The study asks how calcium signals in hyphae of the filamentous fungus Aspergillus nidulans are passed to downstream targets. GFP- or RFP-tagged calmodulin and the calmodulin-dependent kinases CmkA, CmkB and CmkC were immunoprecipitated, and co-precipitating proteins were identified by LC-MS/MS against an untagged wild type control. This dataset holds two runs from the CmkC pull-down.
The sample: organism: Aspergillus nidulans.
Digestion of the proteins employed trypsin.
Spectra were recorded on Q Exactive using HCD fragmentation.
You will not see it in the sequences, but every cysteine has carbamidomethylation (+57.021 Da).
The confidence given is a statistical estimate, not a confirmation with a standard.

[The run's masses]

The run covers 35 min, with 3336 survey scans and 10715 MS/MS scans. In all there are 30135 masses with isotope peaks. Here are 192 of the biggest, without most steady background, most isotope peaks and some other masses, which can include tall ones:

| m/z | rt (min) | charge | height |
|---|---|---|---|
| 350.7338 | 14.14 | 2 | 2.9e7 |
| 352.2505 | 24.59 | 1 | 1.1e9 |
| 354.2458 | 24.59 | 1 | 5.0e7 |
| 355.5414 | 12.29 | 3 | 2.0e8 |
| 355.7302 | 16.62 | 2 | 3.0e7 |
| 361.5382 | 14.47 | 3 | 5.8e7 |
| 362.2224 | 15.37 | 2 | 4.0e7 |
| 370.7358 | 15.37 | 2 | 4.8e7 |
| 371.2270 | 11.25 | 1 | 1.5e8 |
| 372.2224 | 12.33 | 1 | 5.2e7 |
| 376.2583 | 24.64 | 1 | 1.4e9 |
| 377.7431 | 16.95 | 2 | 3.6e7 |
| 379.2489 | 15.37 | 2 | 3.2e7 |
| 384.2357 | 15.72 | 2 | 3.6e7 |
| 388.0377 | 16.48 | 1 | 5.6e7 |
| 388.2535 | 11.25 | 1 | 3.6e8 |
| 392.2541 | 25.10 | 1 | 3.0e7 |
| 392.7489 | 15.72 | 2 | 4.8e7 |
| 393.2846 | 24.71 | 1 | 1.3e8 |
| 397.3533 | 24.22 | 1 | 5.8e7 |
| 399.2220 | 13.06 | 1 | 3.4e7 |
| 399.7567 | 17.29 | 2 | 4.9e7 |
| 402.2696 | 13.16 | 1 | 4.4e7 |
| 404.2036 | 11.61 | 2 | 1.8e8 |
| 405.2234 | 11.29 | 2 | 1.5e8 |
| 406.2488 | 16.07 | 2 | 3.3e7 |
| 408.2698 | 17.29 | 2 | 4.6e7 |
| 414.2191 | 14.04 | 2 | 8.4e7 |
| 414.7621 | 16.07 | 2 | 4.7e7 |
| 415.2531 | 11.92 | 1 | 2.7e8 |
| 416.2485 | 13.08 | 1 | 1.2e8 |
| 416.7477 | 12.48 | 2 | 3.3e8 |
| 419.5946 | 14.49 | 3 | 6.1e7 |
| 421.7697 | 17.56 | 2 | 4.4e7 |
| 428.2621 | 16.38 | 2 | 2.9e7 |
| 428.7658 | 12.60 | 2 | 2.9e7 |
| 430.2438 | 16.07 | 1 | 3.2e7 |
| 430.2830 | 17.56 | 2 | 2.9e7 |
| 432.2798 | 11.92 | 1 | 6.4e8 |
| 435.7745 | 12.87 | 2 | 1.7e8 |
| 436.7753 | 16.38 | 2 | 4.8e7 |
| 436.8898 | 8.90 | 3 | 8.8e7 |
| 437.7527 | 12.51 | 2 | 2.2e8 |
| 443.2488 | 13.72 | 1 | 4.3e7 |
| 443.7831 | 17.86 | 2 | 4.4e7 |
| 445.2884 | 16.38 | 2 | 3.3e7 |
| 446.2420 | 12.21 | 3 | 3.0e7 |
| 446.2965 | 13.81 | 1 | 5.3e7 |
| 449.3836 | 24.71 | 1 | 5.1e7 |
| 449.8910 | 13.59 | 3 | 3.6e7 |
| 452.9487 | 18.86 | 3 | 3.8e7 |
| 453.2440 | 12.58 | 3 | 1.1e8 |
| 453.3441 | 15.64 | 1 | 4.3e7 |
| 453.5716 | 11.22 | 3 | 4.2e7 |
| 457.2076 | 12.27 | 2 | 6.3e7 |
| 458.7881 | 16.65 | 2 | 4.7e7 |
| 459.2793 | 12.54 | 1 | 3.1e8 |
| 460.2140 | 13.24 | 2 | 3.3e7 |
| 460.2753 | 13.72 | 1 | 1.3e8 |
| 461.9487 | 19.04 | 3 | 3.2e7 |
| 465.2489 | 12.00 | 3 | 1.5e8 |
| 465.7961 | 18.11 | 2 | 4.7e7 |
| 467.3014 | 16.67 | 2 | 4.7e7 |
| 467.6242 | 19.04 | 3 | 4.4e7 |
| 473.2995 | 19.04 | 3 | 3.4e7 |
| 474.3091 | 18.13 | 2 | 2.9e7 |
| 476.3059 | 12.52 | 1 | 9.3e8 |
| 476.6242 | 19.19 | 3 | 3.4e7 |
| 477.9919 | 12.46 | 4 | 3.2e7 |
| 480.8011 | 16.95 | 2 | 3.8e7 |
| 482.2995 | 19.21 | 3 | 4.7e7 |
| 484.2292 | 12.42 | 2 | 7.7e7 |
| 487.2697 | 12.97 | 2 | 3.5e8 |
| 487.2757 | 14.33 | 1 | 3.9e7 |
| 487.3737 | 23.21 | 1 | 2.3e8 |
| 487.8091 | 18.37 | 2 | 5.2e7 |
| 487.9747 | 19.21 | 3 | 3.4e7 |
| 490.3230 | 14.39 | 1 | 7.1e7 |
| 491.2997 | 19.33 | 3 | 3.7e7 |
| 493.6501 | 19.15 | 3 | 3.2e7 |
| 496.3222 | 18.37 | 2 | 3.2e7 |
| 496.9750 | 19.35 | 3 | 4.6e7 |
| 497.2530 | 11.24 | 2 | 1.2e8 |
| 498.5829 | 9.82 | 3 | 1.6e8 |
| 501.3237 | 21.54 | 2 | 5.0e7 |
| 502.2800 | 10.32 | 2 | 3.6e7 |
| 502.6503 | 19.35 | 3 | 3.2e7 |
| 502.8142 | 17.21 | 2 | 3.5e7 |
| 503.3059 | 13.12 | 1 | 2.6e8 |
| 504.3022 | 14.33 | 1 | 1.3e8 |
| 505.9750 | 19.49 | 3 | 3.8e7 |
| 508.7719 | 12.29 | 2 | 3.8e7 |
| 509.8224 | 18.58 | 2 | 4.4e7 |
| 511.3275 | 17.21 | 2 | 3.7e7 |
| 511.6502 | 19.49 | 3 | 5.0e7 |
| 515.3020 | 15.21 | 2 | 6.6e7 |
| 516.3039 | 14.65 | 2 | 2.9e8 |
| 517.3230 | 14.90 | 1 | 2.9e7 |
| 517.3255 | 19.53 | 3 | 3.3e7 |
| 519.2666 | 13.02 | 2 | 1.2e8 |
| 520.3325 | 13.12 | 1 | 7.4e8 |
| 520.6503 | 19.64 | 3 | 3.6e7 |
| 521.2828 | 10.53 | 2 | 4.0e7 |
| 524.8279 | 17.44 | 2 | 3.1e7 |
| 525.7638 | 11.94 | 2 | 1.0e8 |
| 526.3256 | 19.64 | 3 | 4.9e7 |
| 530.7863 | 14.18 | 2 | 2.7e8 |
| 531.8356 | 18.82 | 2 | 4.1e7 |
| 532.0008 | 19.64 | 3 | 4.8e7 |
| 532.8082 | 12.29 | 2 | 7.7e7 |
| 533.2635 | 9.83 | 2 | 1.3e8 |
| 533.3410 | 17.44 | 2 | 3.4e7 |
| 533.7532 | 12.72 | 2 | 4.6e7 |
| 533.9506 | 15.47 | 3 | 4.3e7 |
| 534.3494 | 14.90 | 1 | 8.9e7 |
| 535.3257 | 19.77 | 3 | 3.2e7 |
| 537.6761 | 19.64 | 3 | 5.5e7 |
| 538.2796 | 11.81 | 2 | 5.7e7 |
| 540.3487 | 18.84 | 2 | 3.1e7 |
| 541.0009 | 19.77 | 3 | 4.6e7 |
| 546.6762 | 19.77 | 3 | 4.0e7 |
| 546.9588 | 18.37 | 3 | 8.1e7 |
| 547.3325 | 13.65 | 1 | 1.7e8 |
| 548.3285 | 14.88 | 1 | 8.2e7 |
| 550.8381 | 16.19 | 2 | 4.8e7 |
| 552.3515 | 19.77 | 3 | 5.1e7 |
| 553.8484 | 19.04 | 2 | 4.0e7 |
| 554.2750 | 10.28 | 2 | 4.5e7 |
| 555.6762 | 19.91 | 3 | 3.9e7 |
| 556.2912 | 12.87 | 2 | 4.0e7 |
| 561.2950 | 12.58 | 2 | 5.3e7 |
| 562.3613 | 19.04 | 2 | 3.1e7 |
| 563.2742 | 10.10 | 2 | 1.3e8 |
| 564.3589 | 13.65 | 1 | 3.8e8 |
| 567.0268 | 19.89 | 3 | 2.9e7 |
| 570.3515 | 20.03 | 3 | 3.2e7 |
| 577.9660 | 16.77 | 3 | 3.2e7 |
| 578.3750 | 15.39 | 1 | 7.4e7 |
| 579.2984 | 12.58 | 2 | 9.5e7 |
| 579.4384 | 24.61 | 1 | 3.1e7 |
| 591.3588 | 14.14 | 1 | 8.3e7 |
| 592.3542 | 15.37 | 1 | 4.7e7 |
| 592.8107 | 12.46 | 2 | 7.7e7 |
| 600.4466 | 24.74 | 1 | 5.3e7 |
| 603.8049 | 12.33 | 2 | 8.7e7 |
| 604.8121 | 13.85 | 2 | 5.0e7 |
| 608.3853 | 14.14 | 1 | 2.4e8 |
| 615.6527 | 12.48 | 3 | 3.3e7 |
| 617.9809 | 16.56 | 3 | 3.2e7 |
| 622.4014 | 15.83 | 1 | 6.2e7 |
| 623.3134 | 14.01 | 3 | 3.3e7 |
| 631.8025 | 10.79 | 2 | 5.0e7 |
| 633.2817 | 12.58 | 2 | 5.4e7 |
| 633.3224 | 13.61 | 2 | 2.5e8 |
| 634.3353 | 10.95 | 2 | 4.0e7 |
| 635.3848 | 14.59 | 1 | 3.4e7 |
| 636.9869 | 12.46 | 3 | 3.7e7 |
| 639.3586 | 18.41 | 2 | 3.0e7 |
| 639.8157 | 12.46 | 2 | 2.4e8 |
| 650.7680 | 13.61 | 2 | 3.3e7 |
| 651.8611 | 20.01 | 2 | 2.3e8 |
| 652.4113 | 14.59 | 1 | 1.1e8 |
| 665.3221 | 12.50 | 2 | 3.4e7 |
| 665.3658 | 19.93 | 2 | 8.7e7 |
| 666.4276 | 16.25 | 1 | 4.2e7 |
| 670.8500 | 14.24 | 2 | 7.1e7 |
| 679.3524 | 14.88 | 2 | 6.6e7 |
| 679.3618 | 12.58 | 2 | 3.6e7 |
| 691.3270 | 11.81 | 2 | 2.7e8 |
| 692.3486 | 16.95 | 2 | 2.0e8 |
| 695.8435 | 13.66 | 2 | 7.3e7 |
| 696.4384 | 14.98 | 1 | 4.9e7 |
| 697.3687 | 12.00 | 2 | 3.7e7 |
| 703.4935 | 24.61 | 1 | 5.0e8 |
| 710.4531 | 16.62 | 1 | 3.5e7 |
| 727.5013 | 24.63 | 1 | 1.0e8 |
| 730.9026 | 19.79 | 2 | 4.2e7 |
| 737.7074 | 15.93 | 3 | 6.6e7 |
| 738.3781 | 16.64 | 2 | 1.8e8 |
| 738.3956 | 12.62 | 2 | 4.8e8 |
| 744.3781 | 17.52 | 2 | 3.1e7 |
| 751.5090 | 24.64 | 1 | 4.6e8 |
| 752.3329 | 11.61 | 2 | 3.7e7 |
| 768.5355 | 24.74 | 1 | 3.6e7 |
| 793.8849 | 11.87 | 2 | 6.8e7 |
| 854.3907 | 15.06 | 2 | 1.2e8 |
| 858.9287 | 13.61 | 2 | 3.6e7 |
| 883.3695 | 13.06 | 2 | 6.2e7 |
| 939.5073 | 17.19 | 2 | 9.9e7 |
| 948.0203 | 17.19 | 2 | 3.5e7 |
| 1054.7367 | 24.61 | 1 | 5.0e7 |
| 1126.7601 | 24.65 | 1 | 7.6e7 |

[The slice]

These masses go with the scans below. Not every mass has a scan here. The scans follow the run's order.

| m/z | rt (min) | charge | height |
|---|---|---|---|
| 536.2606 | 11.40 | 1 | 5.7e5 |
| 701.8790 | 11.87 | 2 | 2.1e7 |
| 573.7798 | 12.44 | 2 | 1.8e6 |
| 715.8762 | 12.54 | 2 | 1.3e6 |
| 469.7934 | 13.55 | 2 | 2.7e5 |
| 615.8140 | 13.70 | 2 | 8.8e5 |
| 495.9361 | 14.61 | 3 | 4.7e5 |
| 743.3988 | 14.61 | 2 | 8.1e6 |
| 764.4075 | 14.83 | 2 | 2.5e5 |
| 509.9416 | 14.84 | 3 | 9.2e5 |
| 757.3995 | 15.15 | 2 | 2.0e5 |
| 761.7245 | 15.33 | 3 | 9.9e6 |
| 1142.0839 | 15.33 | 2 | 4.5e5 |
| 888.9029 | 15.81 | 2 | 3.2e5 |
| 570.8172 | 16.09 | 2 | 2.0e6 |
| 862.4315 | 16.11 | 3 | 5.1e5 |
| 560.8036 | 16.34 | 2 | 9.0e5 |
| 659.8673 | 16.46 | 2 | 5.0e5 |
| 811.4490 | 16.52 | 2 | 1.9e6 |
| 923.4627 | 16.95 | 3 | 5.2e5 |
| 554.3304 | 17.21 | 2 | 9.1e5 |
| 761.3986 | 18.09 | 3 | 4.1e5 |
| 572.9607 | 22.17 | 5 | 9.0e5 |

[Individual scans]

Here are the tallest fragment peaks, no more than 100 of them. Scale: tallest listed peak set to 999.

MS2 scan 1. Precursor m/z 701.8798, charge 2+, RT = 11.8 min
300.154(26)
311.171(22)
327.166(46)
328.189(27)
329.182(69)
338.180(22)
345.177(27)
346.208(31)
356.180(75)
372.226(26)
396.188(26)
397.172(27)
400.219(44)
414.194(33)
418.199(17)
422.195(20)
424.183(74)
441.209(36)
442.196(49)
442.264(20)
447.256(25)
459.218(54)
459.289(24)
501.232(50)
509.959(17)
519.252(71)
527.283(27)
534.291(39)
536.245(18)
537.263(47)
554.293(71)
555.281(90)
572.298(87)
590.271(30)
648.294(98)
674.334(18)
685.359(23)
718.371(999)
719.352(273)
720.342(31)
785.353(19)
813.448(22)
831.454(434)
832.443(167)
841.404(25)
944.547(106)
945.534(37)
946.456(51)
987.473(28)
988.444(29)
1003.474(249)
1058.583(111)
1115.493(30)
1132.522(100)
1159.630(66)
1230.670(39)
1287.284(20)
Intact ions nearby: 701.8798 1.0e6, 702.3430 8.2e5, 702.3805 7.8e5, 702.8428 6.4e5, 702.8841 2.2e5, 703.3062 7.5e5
Call: TAATNIIPSSTGAAK
Estimated probability: 99%
Alternatives: n/a
Peak labels: b4-H2O = 327.166, y4-NH3 = 329.182, b4 = 345.177, y4 = 346.208, int(ATNI) = 400.219, b5-H2O = 441.209, b5-NH3 = 442.196, int(TNII) = 442.264, y5 = 447.256, b5 = 459.218, int(PSSTGA) = 501.232, y6 = 534.291, b6-H2O = 554.293, b6-NH3 = 555.281, b6 = 572.298, y8 = 718.371, y9-H2O = 813.448, y9 = 831.454, y10 = 944.547, y11 = 1058.583, y12 = 1159.630, y13 = 1230.670

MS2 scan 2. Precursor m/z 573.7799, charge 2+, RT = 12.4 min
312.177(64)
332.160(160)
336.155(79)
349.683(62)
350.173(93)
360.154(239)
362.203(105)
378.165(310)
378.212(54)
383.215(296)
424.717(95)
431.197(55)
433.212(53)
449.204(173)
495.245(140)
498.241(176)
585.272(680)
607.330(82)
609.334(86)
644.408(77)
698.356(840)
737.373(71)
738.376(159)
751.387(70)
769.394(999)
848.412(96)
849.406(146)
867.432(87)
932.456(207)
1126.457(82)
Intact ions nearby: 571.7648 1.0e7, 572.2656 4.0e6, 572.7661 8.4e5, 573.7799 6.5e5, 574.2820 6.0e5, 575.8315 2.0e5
Call: [Acetyl]-ATYALSDAHR
Estimated probability: 99%
Alternatives: n/a
Peak labels: y2 = 312.177, int(TYA) = 336.155, y6++ = 349.683, a3 = 350.173, b3-H2O = 360.154, b3 = 378.165, y3 = 383.215, b4 = 449.204, y4 = 498.241, y5 = 585.272, y6 = 698.356, y7-H2O = 751.387, y7 = 769.394, y8 = 932.456

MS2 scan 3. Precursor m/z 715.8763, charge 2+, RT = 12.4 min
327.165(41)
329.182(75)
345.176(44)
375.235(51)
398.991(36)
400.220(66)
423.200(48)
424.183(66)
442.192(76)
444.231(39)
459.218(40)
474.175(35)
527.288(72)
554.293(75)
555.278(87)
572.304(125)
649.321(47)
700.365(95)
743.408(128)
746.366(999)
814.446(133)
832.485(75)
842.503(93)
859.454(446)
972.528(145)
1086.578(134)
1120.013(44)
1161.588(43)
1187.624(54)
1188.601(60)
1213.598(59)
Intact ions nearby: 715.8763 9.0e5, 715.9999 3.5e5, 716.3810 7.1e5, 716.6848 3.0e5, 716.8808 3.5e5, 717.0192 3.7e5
Call: TAATNIIPS[Formyl]STGAAK
Estimated probability: 30%
Alternatives: TAATNIIPSS[Formyl]TGAAK (30%); TAATNIIPSST[Formyl]GAAK (25%)
These differ only in where the modification sits.
Peak labels for the leading candidate: b4-H2O = 327.165, y4-NH3 = 329.182, b4 = 345.176, int(ATNI) = 400.220, b5-NH3 = 442.192, b5 = 459.218, b6-H2O = 554.293, b6-NH3 = 555.278, b6 = 572.304, y8 = 746.366, y9 = 859.454, y10 = 972.528, y11 = 1086.578, y12 = 1187.624, b13 = 1213.598

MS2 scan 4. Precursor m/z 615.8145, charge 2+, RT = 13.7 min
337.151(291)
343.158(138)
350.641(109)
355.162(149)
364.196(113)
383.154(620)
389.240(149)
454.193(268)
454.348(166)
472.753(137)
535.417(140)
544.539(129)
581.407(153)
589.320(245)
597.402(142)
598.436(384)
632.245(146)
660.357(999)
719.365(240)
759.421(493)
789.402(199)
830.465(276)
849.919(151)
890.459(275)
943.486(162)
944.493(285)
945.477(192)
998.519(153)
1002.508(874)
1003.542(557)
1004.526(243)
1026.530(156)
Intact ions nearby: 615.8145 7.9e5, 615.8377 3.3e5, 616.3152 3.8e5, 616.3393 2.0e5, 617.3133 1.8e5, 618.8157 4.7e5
Call: EVGDAVAAELEK
Estimated probability: 99%
Alternatives: n/a
Peak labels: b4-H2O = 383.154, y3 = 389.240, b5-H2O = 454.193, y5 = 589.320, y6 = 660.357, y7 = 759.421, y8 = 830.465, y9 = 945.477, y10 = 1002.508

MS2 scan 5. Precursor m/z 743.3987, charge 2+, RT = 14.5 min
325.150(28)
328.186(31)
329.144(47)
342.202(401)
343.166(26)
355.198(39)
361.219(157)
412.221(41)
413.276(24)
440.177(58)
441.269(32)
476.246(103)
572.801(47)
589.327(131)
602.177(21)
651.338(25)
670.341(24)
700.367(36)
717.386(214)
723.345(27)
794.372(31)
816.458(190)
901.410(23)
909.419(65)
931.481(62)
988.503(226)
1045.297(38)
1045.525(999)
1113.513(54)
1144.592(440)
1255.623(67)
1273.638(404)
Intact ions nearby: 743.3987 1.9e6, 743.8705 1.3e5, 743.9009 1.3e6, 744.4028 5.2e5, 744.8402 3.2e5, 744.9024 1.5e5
Call: LVEVGGDVQLDSVR
Estimated probability: 99%
Alternatives: n/a
Peak labels: int(VEV) = 328.186, int(VGGD) = 329.144, b3 = 342.202, y3 = 361.219, a4 = 413.276, b4 = 441.269, y4 = 476.246, y11++ = 572.801, y5 = 589.327, b7 = 670.341, y6-NH3 = 700.367, y6 = 717.386, y7 = 816.458, y8 = 931.481, y9 = 988.503, y10 = 1045.525, y11 = 1144.592, y12-H2O = 1255.623, y12 = 1273.638

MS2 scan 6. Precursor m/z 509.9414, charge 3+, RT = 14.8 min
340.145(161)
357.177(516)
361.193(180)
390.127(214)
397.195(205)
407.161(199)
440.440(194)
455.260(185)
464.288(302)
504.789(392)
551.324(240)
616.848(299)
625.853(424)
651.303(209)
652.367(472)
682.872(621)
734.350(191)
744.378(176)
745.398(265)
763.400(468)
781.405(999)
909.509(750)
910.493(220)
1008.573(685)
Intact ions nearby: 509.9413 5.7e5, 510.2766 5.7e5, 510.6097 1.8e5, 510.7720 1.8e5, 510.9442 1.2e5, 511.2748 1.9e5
Call: YNEIVKETSGFIK
Estimated probability: 99%
Alternatives: n/a
Peak labels: int(NEI) = 357.177, b3-NH3 = 390.127, b3 = 407.161, y8++ = 455.260, y4 = 464.288, y9++ = 504.789, y5 = 551.324, y11-H2O++ = 616.848, y11++ = 625.853, y6 = 652.367, y12++ = 682.872, y7-H2O = 763.400, y7 = 781.405, y8 = 909.509, y9 = 1008.573

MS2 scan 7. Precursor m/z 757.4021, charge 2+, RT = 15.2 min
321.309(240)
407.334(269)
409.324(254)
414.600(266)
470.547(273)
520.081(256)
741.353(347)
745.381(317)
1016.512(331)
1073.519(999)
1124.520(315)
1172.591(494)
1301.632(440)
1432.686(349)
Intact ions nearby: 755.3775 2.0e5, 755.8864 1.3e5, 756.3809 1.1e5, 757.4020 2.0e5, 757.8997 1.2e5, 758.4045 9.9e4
Call: LVEVGGDVQLDS[Formyl]VR
Estimated probability: 35%
Alternatives: n/a
Peak labels: y6 = 745.381, y9 = 1016.512, y10 = 1073.519, y11 = 1172.591, y12 = 1301.632

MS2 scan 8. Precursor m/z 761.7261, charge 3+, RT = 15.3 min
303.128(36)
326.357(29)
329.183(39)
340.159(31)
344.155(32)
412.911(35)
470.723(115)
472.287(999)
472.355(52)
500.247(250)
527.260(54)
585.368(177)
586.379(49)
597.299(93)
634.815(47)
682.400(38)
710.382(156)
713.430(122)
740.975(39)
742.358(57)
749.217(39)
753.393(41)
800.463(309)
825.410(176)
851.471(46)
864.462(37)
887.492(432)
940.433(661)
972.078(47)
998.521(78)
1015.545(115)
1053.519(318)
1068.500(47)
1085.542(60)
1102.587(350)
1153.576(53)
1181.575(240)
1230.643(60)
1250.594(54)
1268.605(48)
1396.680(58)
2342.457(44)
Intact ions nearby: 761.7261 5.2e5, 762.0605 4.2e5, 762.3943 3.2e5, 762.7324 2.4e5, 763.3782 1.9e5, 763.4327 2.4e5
Call: IRDDPIDDLQSQSSQIPLSR
Estimated probability: 99%
Alternatives: n/a
Peak labels: int(SQS) = 303.128, int(LQS) = 329.183, int(QSQ) = 344.155, b8++ = 470.723, y4 = 472.287, b4 = 500.247, b9++ = 527.260, y5 = 585.368, b5 = 597.299, b11++ = 634.815, b6 = 710.382, y6 = 713.430, b13++ = 742.358, y7 = 800.463, b7 = 825.410, y8 = 887.492, b8 = 940.433, y9-NH3 = 998.521, y9 = 1015.545, b9 = 1053.519, y19++ = 1085.542, y10 = 1102.587, b10 = 1181.575, y11 = 1230.643, b11-H2O = 1250.594, b11 = 1268.605, b12 = 1396.680

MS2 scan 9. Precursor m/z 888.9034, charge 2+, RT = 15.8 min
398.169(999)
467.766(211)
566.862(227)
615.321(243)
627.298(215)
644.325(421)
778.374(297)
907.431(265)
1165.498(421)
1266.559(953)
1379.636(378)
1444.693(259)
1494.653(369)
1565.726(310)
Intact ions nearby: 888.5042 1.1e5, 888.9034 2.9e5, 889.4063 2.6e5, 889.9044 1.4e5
Call: NPADITEEEYASFYK
Estimated probability: 99%
Alternatives: n/a
Peak labels: b4 = 398.169, y5 = 615.321, int(PADITE) = 627.298, y6 = 778.374, y7 = 907.431, y9 = 1165.498, y10 = 1266.559, y11 = 1379.636, y12 = 1494.653, y13 = 1565.726

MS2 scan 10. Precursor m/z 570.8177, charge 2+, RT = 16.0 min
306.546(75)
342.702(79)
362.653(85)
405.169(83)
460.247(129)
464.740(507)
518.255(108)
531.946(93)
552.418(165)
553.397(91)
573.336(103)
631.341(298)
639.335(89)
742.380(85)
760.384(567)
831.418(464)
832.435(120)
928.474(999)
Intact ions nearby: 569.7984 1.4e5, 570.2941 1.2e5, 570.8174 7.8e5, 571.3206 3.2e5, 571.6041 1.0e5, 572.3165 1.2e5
Call: VIPAELLDDR
Estimated probability: 99%
Alternatives: n/a
Peak labels: y3 = 405.169, y8++ = 464.740, y4 = 518.255, y5 = 631.341, int(PAELLD) = 639.335, y6-H2O = 742.380, y6 = 760.384, y7 = 831.418, y8 = 928.474

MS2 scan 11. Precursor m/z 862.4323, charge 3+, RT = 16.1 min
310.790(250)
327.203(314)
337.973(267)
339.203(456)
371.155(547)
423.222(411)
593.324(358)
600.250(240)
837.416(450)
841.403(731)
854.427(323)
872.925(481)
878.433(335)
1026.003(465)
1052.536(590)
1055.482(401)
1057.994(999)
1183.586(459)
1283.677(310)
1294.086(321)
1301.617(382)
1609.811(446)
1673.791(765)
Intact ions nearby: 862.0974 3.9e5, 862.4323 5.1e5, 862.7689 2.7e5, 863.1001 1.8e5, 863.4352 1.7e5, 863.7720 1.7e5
Call: VVISAPSADAPM[Oxidation]FVMGVNNETYKK as its M+1 isotope
Estimated probability: 55%
Alternatives: n/a
Peak labels: int(PSAD) = 371.155, y14++ = 837.416, y15++ = 872.925, y7-H2O = 878.433, y19-CH4SO++ = 1026.003, y9 = 1052.536, y19++ = 1057.994, y10 = 1183.586, y14-CH4SO = 1609.811, y14 = 1673.791

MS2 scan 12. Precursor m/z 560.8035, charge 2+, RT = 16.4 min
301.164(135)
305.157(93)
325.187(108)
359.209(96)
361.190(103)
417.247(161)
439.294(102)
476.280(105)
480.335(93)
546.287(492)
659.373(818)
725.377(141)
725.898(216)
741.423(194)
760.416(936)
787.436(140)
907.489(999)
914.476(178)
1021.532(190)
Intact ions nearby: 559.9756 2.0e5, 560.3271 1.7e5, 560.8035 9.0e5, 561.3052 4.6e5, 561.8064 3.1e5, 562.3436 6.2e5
Call: VNFTIEELR
Estimated probability: 99%
Alternatives: n/a
Peak labels: b3 = 361.190, y3 = 417.247, y4 = 546.287, y5 = 659.373, y6 = 760.416, y7 = 907.489, y8 = 1021.532

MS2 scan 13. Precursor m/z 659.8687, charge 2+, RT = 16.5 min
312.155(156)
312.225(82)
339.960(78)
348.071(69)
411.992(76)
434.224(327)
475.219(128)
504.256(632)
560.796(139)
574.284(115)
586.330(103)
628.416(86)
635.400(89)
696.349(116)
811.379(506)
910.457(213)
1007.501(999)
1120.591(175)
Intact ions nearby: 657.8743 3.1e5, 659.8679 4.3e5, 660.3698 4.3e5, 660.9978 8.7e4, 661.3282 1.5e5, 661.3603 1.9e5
Call: VVLPVDYVTADK
Estimated probability: 99%
Alternatives: n/a
Peak labels: int(PVD) = 312.155, b3 = 312.225, y4 = 434.224, int(PVDY) = 475.219, y9++ = 504.256, y10++ = 560.796, int(PVDYV) = 574.284, y6 = 696.349, y7 = 811.379, y8 = 910.457, y9 = 1007.501, y10 = 1120.591

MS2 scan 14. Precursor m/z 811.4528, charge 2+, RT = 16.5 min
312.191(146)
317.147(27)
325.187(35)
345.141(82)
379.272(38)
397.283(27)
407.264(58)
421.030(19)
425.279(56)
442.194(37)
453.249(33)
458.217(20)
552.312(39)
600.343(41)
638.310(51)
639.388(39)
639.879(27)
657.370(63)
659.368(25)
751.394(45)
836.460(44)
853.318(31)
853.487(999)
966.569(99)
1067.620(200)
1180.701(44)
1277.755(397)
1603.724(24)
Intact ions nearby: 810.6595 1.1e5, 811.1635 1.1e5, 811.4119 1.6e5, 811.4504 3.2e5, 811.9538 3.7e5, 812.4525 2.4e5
Call: DTGAPITIPVGPGTLGR
Estimated probability: 90%
Alternatives: n/a
Peak labels: int(PIT) = 312.191, a4 = 317.147, b4 = 345.141, int(PITI) = 425.279, b5 = 442.194, y6 = 600.343, b7-H2O = 638.310, y13++ = 639.388, y7 = 657.370, b8-H2O = 751.394, y9-NH3 = 836.460, y9 = 853.487, y10 = 966.569, y11 = 1067.620, y12 = 1180.701, y13 = 1277.755

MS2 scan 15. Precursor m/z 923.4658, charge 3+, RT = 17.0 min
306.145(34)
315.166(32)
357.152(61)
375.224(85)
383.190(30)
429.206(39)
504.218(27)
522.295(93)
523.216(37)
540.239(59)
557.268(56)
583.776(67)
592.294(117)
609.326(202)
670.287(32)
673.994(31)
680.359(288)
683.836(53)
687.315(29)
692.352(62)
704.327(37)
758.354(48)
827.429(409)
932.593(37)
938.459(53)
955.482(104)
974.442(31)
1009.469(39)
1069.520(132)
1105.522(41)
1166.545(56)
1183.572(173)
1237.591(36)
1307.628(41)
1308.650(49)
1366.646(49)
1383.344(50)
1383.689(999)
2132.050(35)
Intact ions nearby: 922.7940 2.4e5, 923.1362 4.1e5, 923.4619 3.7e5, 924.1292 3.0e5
Call: none found

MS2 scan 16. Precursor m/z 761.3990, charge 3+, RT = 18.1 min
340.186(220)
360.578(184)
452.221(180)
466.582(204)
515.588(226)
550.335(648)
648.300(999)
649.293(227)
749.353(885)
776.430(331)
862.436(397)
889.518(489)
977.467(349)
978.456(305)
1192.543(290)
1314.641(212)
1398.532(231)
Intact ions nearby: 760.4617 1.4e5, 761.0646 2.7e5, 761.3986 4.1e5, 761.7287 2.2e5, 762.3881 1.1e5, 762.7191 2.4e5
Call: IHSVIPELLSGSADLTGSNNTR as its M+1 isotope
Estimated probability: 90%
Alternatives: n/a
Peak labels: int(IPE) = 340.186, b5 = 550.335, y6 = 648.300, y7 = 749.353, b7 = 776.430, y8 = 862.436, b8 = 889.518, y9 = 977.467, y12 = 1192.543

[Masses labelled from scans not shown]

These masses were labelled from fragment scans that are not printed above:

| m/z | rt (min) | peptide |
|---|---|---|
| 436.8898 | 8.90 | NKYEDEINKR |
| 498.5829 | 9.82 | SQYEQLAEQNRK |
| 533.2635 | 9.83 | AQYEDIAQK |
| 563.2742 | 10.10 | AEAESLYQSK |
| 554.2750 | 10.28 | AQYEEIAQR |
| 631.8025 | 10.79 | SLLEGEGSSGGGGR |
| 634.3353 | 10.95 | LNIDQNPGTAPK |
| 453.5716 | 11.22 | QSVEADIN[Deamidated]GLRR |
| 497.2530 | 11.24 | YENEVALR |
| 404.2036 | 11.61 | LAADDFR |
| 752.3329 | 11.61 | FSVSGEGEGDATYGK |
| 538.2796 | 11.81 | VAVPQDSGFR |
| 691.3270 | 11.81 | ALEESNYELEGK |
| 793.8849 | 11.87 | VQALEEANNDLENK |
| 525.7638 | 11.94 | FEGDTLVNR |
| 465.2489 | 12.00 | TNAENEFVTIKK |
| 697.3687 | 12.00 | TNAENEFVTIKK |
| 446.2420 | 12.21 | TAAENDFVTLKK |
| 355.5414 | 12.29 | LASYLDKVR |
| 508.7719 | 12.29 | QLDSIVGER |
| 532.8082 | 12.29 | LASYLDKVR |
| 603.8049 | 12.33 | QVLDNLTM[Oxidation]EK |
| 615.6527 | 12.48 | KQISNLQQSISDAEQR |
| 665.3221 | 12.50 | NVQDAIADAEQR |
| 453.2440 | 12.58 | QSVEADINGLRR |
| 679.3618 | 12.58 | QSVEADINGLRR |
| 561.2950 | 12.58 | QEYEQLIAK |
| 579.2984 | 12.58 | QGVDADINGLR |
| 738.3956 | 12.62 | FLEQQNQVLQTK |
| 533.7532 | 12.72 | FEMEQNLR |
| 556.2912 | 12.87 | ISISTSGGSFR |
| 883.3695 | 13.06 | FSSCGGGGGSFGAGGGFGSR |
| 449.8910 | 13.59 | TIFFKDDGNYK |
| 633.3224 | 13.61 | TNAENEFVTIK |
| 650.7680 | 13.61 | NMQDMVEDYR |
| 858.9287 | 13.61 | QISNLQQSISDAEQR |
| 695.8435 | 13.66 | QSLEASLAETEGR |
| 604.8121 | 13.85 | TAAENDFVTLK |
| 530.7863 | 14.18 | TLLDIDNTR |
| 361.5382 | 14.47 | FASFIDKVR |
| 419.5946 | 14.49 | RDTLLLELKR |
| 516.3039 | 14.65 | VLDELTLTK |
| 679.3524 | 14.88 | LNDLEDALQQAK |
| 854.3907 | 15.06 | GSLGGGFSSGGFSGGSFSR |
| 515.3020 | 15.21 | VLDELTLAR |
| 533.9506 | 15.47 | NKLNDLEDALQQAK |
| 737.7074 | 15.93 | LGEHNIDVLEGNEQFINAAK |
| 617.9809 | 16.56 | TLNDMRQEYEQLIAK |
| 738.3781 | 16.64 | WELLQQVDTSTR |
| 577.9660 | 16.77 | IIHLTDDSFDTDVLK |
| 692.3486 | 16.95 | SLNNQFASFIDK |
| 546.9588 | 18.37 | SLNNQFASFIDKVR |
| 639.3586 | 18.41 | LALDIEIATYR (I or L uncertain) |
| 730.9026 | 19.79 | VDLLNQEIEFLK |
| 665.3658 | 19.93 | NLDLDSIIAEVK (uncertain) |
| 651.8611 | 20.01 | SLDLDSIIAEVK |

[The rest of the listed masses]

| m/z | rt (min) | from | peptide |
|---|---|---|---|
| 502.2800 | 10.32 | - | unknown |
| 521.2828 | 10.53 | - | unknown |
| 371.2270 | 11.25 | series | probably a PEG-type polymer or detergent, in a series with steps of C2H4O |
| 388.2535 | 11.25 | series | probably a PEG-type polymer or detergent, in a series with steps of C2H4O |
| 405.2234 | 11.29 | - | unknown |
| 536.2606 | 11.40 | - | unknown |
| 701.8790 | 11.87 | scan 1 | TAATNIIPSSTGAAK |
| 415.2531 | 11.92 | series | probably a PEG-type polymer or detergent, in a series with steps of C2H4O |
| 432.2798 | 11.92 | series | probably a PEG-type polymer or detergent, in a series with steps of C2H4O |
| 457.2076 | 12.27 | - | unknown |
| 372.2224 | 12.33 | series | probably a PEG-type polymer or detergent, in a series with steps of C2H4O |
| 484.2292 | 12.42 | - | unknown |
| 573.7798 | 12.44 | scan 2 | [Acetyl]-ATYALSDAHR |
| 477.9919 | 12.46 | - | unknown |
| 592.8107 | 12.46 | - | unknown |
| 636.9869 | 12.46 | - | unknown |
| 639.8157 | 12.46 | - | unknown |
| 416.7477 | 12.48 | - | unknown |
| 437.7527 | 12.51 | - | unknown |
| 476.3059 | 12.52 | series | probably a PEG-type polymer or detergent, in a series with steps of C2H4O |
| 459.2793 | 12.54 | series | probably a PEG-type polymer or detergent, in a series with steps of C2H4O |
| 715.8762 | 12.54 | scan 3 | TAATNIIPS[Formyl]STGAAK (site uncertain) |
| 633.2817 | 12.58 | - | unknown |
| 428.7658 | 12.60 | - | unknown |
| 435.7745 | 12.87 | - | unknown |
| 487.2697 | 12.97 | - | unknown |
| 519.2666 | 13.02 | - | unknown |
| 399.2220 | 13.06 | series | probably a PEG-type polymer or detergent, in a series with steps of C2H4O |
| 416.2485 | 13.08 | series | probably a PEG-type polymer or detergent, in a series with steps of C2H4O |
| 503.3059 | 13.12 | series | probably a PEG-type polymer or detergent, in a series with steps of C2H4O |
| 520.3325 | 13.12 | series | probably a PEG-type polymer or detergent, in a series with steps of C2H4O |
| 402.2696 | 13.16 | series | probably a PEG-type polymer or detergent, in a series with steps of C2H4O |
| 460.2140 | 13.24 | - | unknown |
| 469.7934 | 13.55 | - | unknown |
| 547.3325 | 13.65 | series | probably a PEG-type polymer or detergent, in a series with steps of C2H4O |
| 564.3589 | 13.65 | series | probably a PEG-type polymer or detergent, in a series with steps of C2H4O |
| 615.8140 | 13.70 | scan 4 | EVGDAVAAELEK |
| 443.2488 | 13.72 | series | probably a PEG-type polymer or detergent, in a series with steps of C2H4O |
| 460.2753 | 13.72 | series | probably a PEG-type polymer or detergent, in a series with steps of C2H4O |
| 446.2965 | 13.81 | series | probably a PEG-type polymer or detergent, in a series with steps of C2H4O |
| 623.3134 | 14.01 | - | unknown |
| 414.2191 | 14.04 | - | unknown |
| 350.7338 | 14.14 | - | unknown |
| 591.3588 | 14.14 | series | probably a PEG-type polymer or detergent, in a series with steps of C2H4O |
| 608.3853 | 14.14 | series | probably a PEG-type polymer or detergent, in a series with steps of C2H4O |
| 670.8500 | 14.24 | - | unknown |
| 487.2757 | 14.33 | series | probably a PEG-type polymer or detergent, in a series with steps of C2H4O |
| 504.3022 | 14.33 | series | probably a PEG-type polymer or detergent, in a series with steps of C2H4O |
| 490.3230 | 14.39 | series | probably a PEG-type polymer or detergent, in a series with steps of C2H4O |
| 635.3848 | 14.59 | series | probably a PEG-type polymer or detergent, in a series with steps of C2H4O |
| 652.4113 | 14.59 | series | probably a PEG-type polymer or detergent, in a series with steps of C2H4O |
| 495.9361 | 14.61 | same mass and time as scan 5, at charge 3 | LVEVGGDVQLDSVR |
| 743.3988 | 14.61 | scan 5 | LVEVGGDVQLDSVR |
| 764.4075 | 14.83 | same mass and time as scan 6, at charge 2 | YNEIVKETSGFIK |
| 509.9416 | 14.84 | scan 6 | YNEIVKETSGFIK |
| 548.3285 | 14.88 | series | probably a PEG-type polymer or detergent, in a series with steps of C2H4O |
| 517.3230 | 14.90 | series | probably a PEG-type polymer or detergent, in a series with steps of C2H4O |
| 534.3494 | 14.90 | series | probably a PEG-type polymer or detergent, in a series with steps of C2H4O |
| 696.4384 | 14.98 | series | probably a PEG-type polymer or detergent, in a series with steps of C2H4O |
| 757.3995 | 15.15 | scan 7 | LVEVGGDVQLDS[Formyl]VR (only a guess) |
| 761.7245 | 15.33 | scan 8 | IRDDPIDDLQSQSSQIPLSR |
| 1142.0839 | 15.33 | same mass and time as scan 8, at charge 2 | IRDDPIDDLQSQSSQIPLSR |
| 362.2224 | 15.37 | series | probably a PEG-type polymer or detergent, in a series with steps of C2H4O |
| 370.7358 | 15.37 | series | probably a PEG-type polymer or detergent, in a series with steps of C2H4O |
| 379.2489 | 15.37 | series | probably a PEG-type polymer or detergent, in a series with steps of C2H4O |
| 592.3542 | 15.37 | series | probably a PEG-type polymer or detergent, in a series with steps of C2H4O |
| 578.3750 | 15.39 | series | probably a PEG-type polymer or detergent, in a series with steps of C2H4O |
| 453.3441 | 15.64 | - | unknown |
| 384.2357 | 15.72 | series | probably a PEG-type polymer or detergent, in a series with steps of C2H4O |
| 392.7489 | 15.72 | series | probably a PEG-type polymer or detergent, in a series with steps of C2H4O |
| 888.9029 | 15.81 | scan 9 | NPADITEEEYASFYK |
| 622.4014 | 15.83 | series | probably a PEG-type polymer or detergent, in a series with steps of C2H4O |
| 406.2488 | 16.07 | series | probably a PEG-type polymer or detergent, in a series with steps of C2H4O |
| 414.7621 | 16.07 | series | probably a PEG-type polymer or detergent, in a series with steps of C2H4O |
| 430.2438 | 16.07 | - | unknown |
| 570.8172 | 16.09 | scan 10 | VIPAELLDDR |
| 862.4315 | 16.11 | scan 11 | VVISAPSADAPM[Oxidation]FVMGVNNETYKK as its M+1 isotope (uncertain) |
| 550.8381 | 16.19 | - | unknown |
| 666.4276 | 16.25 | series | probably a PEG-type polymer or detergent, in a series with steps of C2H4O |
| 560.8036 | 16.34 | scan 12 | VNFTIEELR |
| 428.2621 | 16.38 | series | probably a PEG-type polymer or detergent, in a series with steps of C2H4O |
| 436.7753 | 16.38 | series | probably a PEG-type polymer or detergent, in a series with steps of C2H4O |
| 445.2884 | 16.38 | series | probably a PEG-type polymer or detergent, in a series with steps of C2H4O |
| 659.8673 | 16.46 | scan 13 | VVLPVDYVTADK |
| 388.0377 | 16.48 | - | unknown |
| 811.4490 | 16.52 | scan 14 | DTGAPITIPVGPGTLGR |
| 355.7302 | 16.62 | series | probably a PEG-type polymer or detergent, in a series with steps of C2H4O |
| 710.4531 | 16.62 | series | probably a PEG-type polymer or detergent, in a series with steps of C2H4O |
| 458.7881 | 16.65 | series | probably a PEG-type polymer or detergent, in a series with steps of C2H4O |
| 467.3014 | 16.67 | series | probably a PEG-type polymer or detergent, in a series with steps of C2H4O |
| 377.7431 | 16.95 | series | probably a PEG-type polymer or detergent, in a series with steps of C2H4O |
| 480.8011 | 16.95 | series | probably a PEG-type polymer or detergent, in a series with steps of C2H4O |
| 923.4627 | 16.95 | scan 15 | unknown |
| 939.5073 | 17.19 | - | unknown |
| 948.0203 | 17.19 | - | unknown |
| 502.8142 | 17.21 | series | probably a PEG-type polymer or detergent, in a series with steps of C2H4O |
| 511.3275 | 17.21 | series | probably a PEG-type polymer or detergent, in a series with steps of C2H4O |
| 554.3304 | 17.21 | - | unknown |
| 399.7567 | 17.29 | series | probably a PEG-type polymer or detergent, in a series with steps of C2H4O |
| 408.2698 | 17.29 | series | probably a PEG-type polymer or detergent, in a series with steps of C2H4O |
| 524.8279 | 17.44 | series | probably a PEG-type polymer or detergent, in a series with steps of C2H4O |
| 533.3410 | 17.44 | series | probably a PEG-type polymer or detergent, in a series with steps of C2H4O |
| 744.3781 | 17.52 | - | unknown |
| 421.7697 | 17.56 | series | probably a PEG-type polymer or detergent, in a series with steps of C2H4O |
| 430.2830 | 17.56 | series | probably a PEG-type polymer or detergent, in a series with steps of C2H4O |
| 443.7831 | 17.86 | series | probably a PEG-type polymer or detergent, in a series with steps of C2H4O |
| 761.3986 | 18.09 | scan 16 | IHSVIPELLSGSADLTGSNNTR as its M+1 isotope |
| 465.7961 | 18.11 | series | probably a PEG-type polymer or detergent, in a series with steps of C2H4O |
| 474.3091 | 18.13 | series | probably a PEG-type polymer or detergent, in a series with steps of C2H4O |
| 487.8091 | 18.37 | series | probably a PEG-type polymer or detergent, in a series with steps of C2H4O |
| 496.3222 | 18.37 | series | probably a PEG-type polymer or detergent, in a series with steps of C2H4O |
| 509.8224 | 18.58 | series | probably a PEG-type polymer or detergent, in a series with steps of C2H4O |
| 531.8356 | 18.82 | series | probably a PEG-type polymer or detergent, in a series with steps of C2H4O |
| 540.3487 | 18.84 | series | probably a PEG-type polymer or detergent, in a series with steps of C2H4O |
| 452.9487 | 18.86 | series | probably a PEG-type polymer or detergent, in a series with steps of C2H4O |
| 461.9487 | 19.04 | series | probably a PEG-type polymer or detergent, in a series with steps of C2H4O |
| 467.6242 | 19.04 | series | probably a PEG-type polymer or detergent, in a series with steps of C2H4O |
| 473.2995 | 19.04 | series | probably a PEG-type polymer or detergent, in a series with steps of C2H4O |
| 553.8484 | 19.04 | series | probably a PEG-type polymer or detergent, in a series with steps of C2H4O |
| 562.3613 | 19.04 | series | probably a PEG-type polymer or detergent, in a series with steps of C2H4O |
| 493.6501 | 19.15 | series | probably a PEG-type polymer or detergent, in a series with steps of C2H4O |
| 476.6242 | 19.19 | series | probably a PEG-type polymer or detergent, in a series with steps of C2H4O |
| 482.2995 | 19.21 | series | probably a PEG-type polymer or detergent, in a series with steps of C2H4O |
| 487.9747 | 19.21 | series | probably a PEG-type polymer or detergent, in a series with steps of C2H4O |
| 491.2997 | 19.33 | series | probably a PEG-type polymer or detergent, in a series with steps of C2H4O |
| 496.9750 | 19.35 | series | probably a PEG-type polymer or detergent, in a series with steps of C2H4O |
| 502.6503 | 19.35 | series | probably a PEG-type polymer or detergent, in a series with steps of C2H4O |
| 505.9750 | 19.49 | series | probably a PEG-type polymer or detergent, in a series with steps of C2H4O |
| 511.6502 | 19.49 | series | probably a PEG-type polymer or detergent, in a series with steps of C2H4O |
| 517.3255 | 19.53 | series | probably a PEG-type polymer or detergent, in a series with steps of C2H4O |
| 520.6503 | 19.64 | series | probably a PEG-type polymer or detergent, in a series with steps of C2H4O |
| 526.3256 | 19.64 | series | probably a PEG-type polymer or detergent, in a series with steps of C2H4O |
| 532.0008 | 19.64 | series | probably a PEG-type polymer or detergent, in a series with steps of C2H4O |
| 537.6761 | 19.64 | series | probably a PEG-type polymer or detergent, in a series with steps of C2H4O |
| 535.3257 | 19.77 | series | probably a PEG-type polymer or detergent, in a series with steps of C2H4O |
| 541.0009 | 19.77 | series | probably a PEG-type polymer or detergent, in a series with steps of C2H4O |
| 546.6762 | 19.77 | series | probably a PEG-type polymer or detergent, in a series with steps of C2H4O |
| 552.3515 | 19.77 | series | probably a PEG-type polymer or detergent, in a series with steps of C2H4O |
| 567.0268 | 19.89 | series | probably a PEG-type polymer or detergent, in a series with steps of C2H4O |
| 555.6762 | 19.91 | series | probably a PEG-type polymer or detergent, in a series with steps of C2H4O |
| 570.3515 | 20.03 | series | probably a PEG-type polymer or detergent, in a series with steps of C2H4O |
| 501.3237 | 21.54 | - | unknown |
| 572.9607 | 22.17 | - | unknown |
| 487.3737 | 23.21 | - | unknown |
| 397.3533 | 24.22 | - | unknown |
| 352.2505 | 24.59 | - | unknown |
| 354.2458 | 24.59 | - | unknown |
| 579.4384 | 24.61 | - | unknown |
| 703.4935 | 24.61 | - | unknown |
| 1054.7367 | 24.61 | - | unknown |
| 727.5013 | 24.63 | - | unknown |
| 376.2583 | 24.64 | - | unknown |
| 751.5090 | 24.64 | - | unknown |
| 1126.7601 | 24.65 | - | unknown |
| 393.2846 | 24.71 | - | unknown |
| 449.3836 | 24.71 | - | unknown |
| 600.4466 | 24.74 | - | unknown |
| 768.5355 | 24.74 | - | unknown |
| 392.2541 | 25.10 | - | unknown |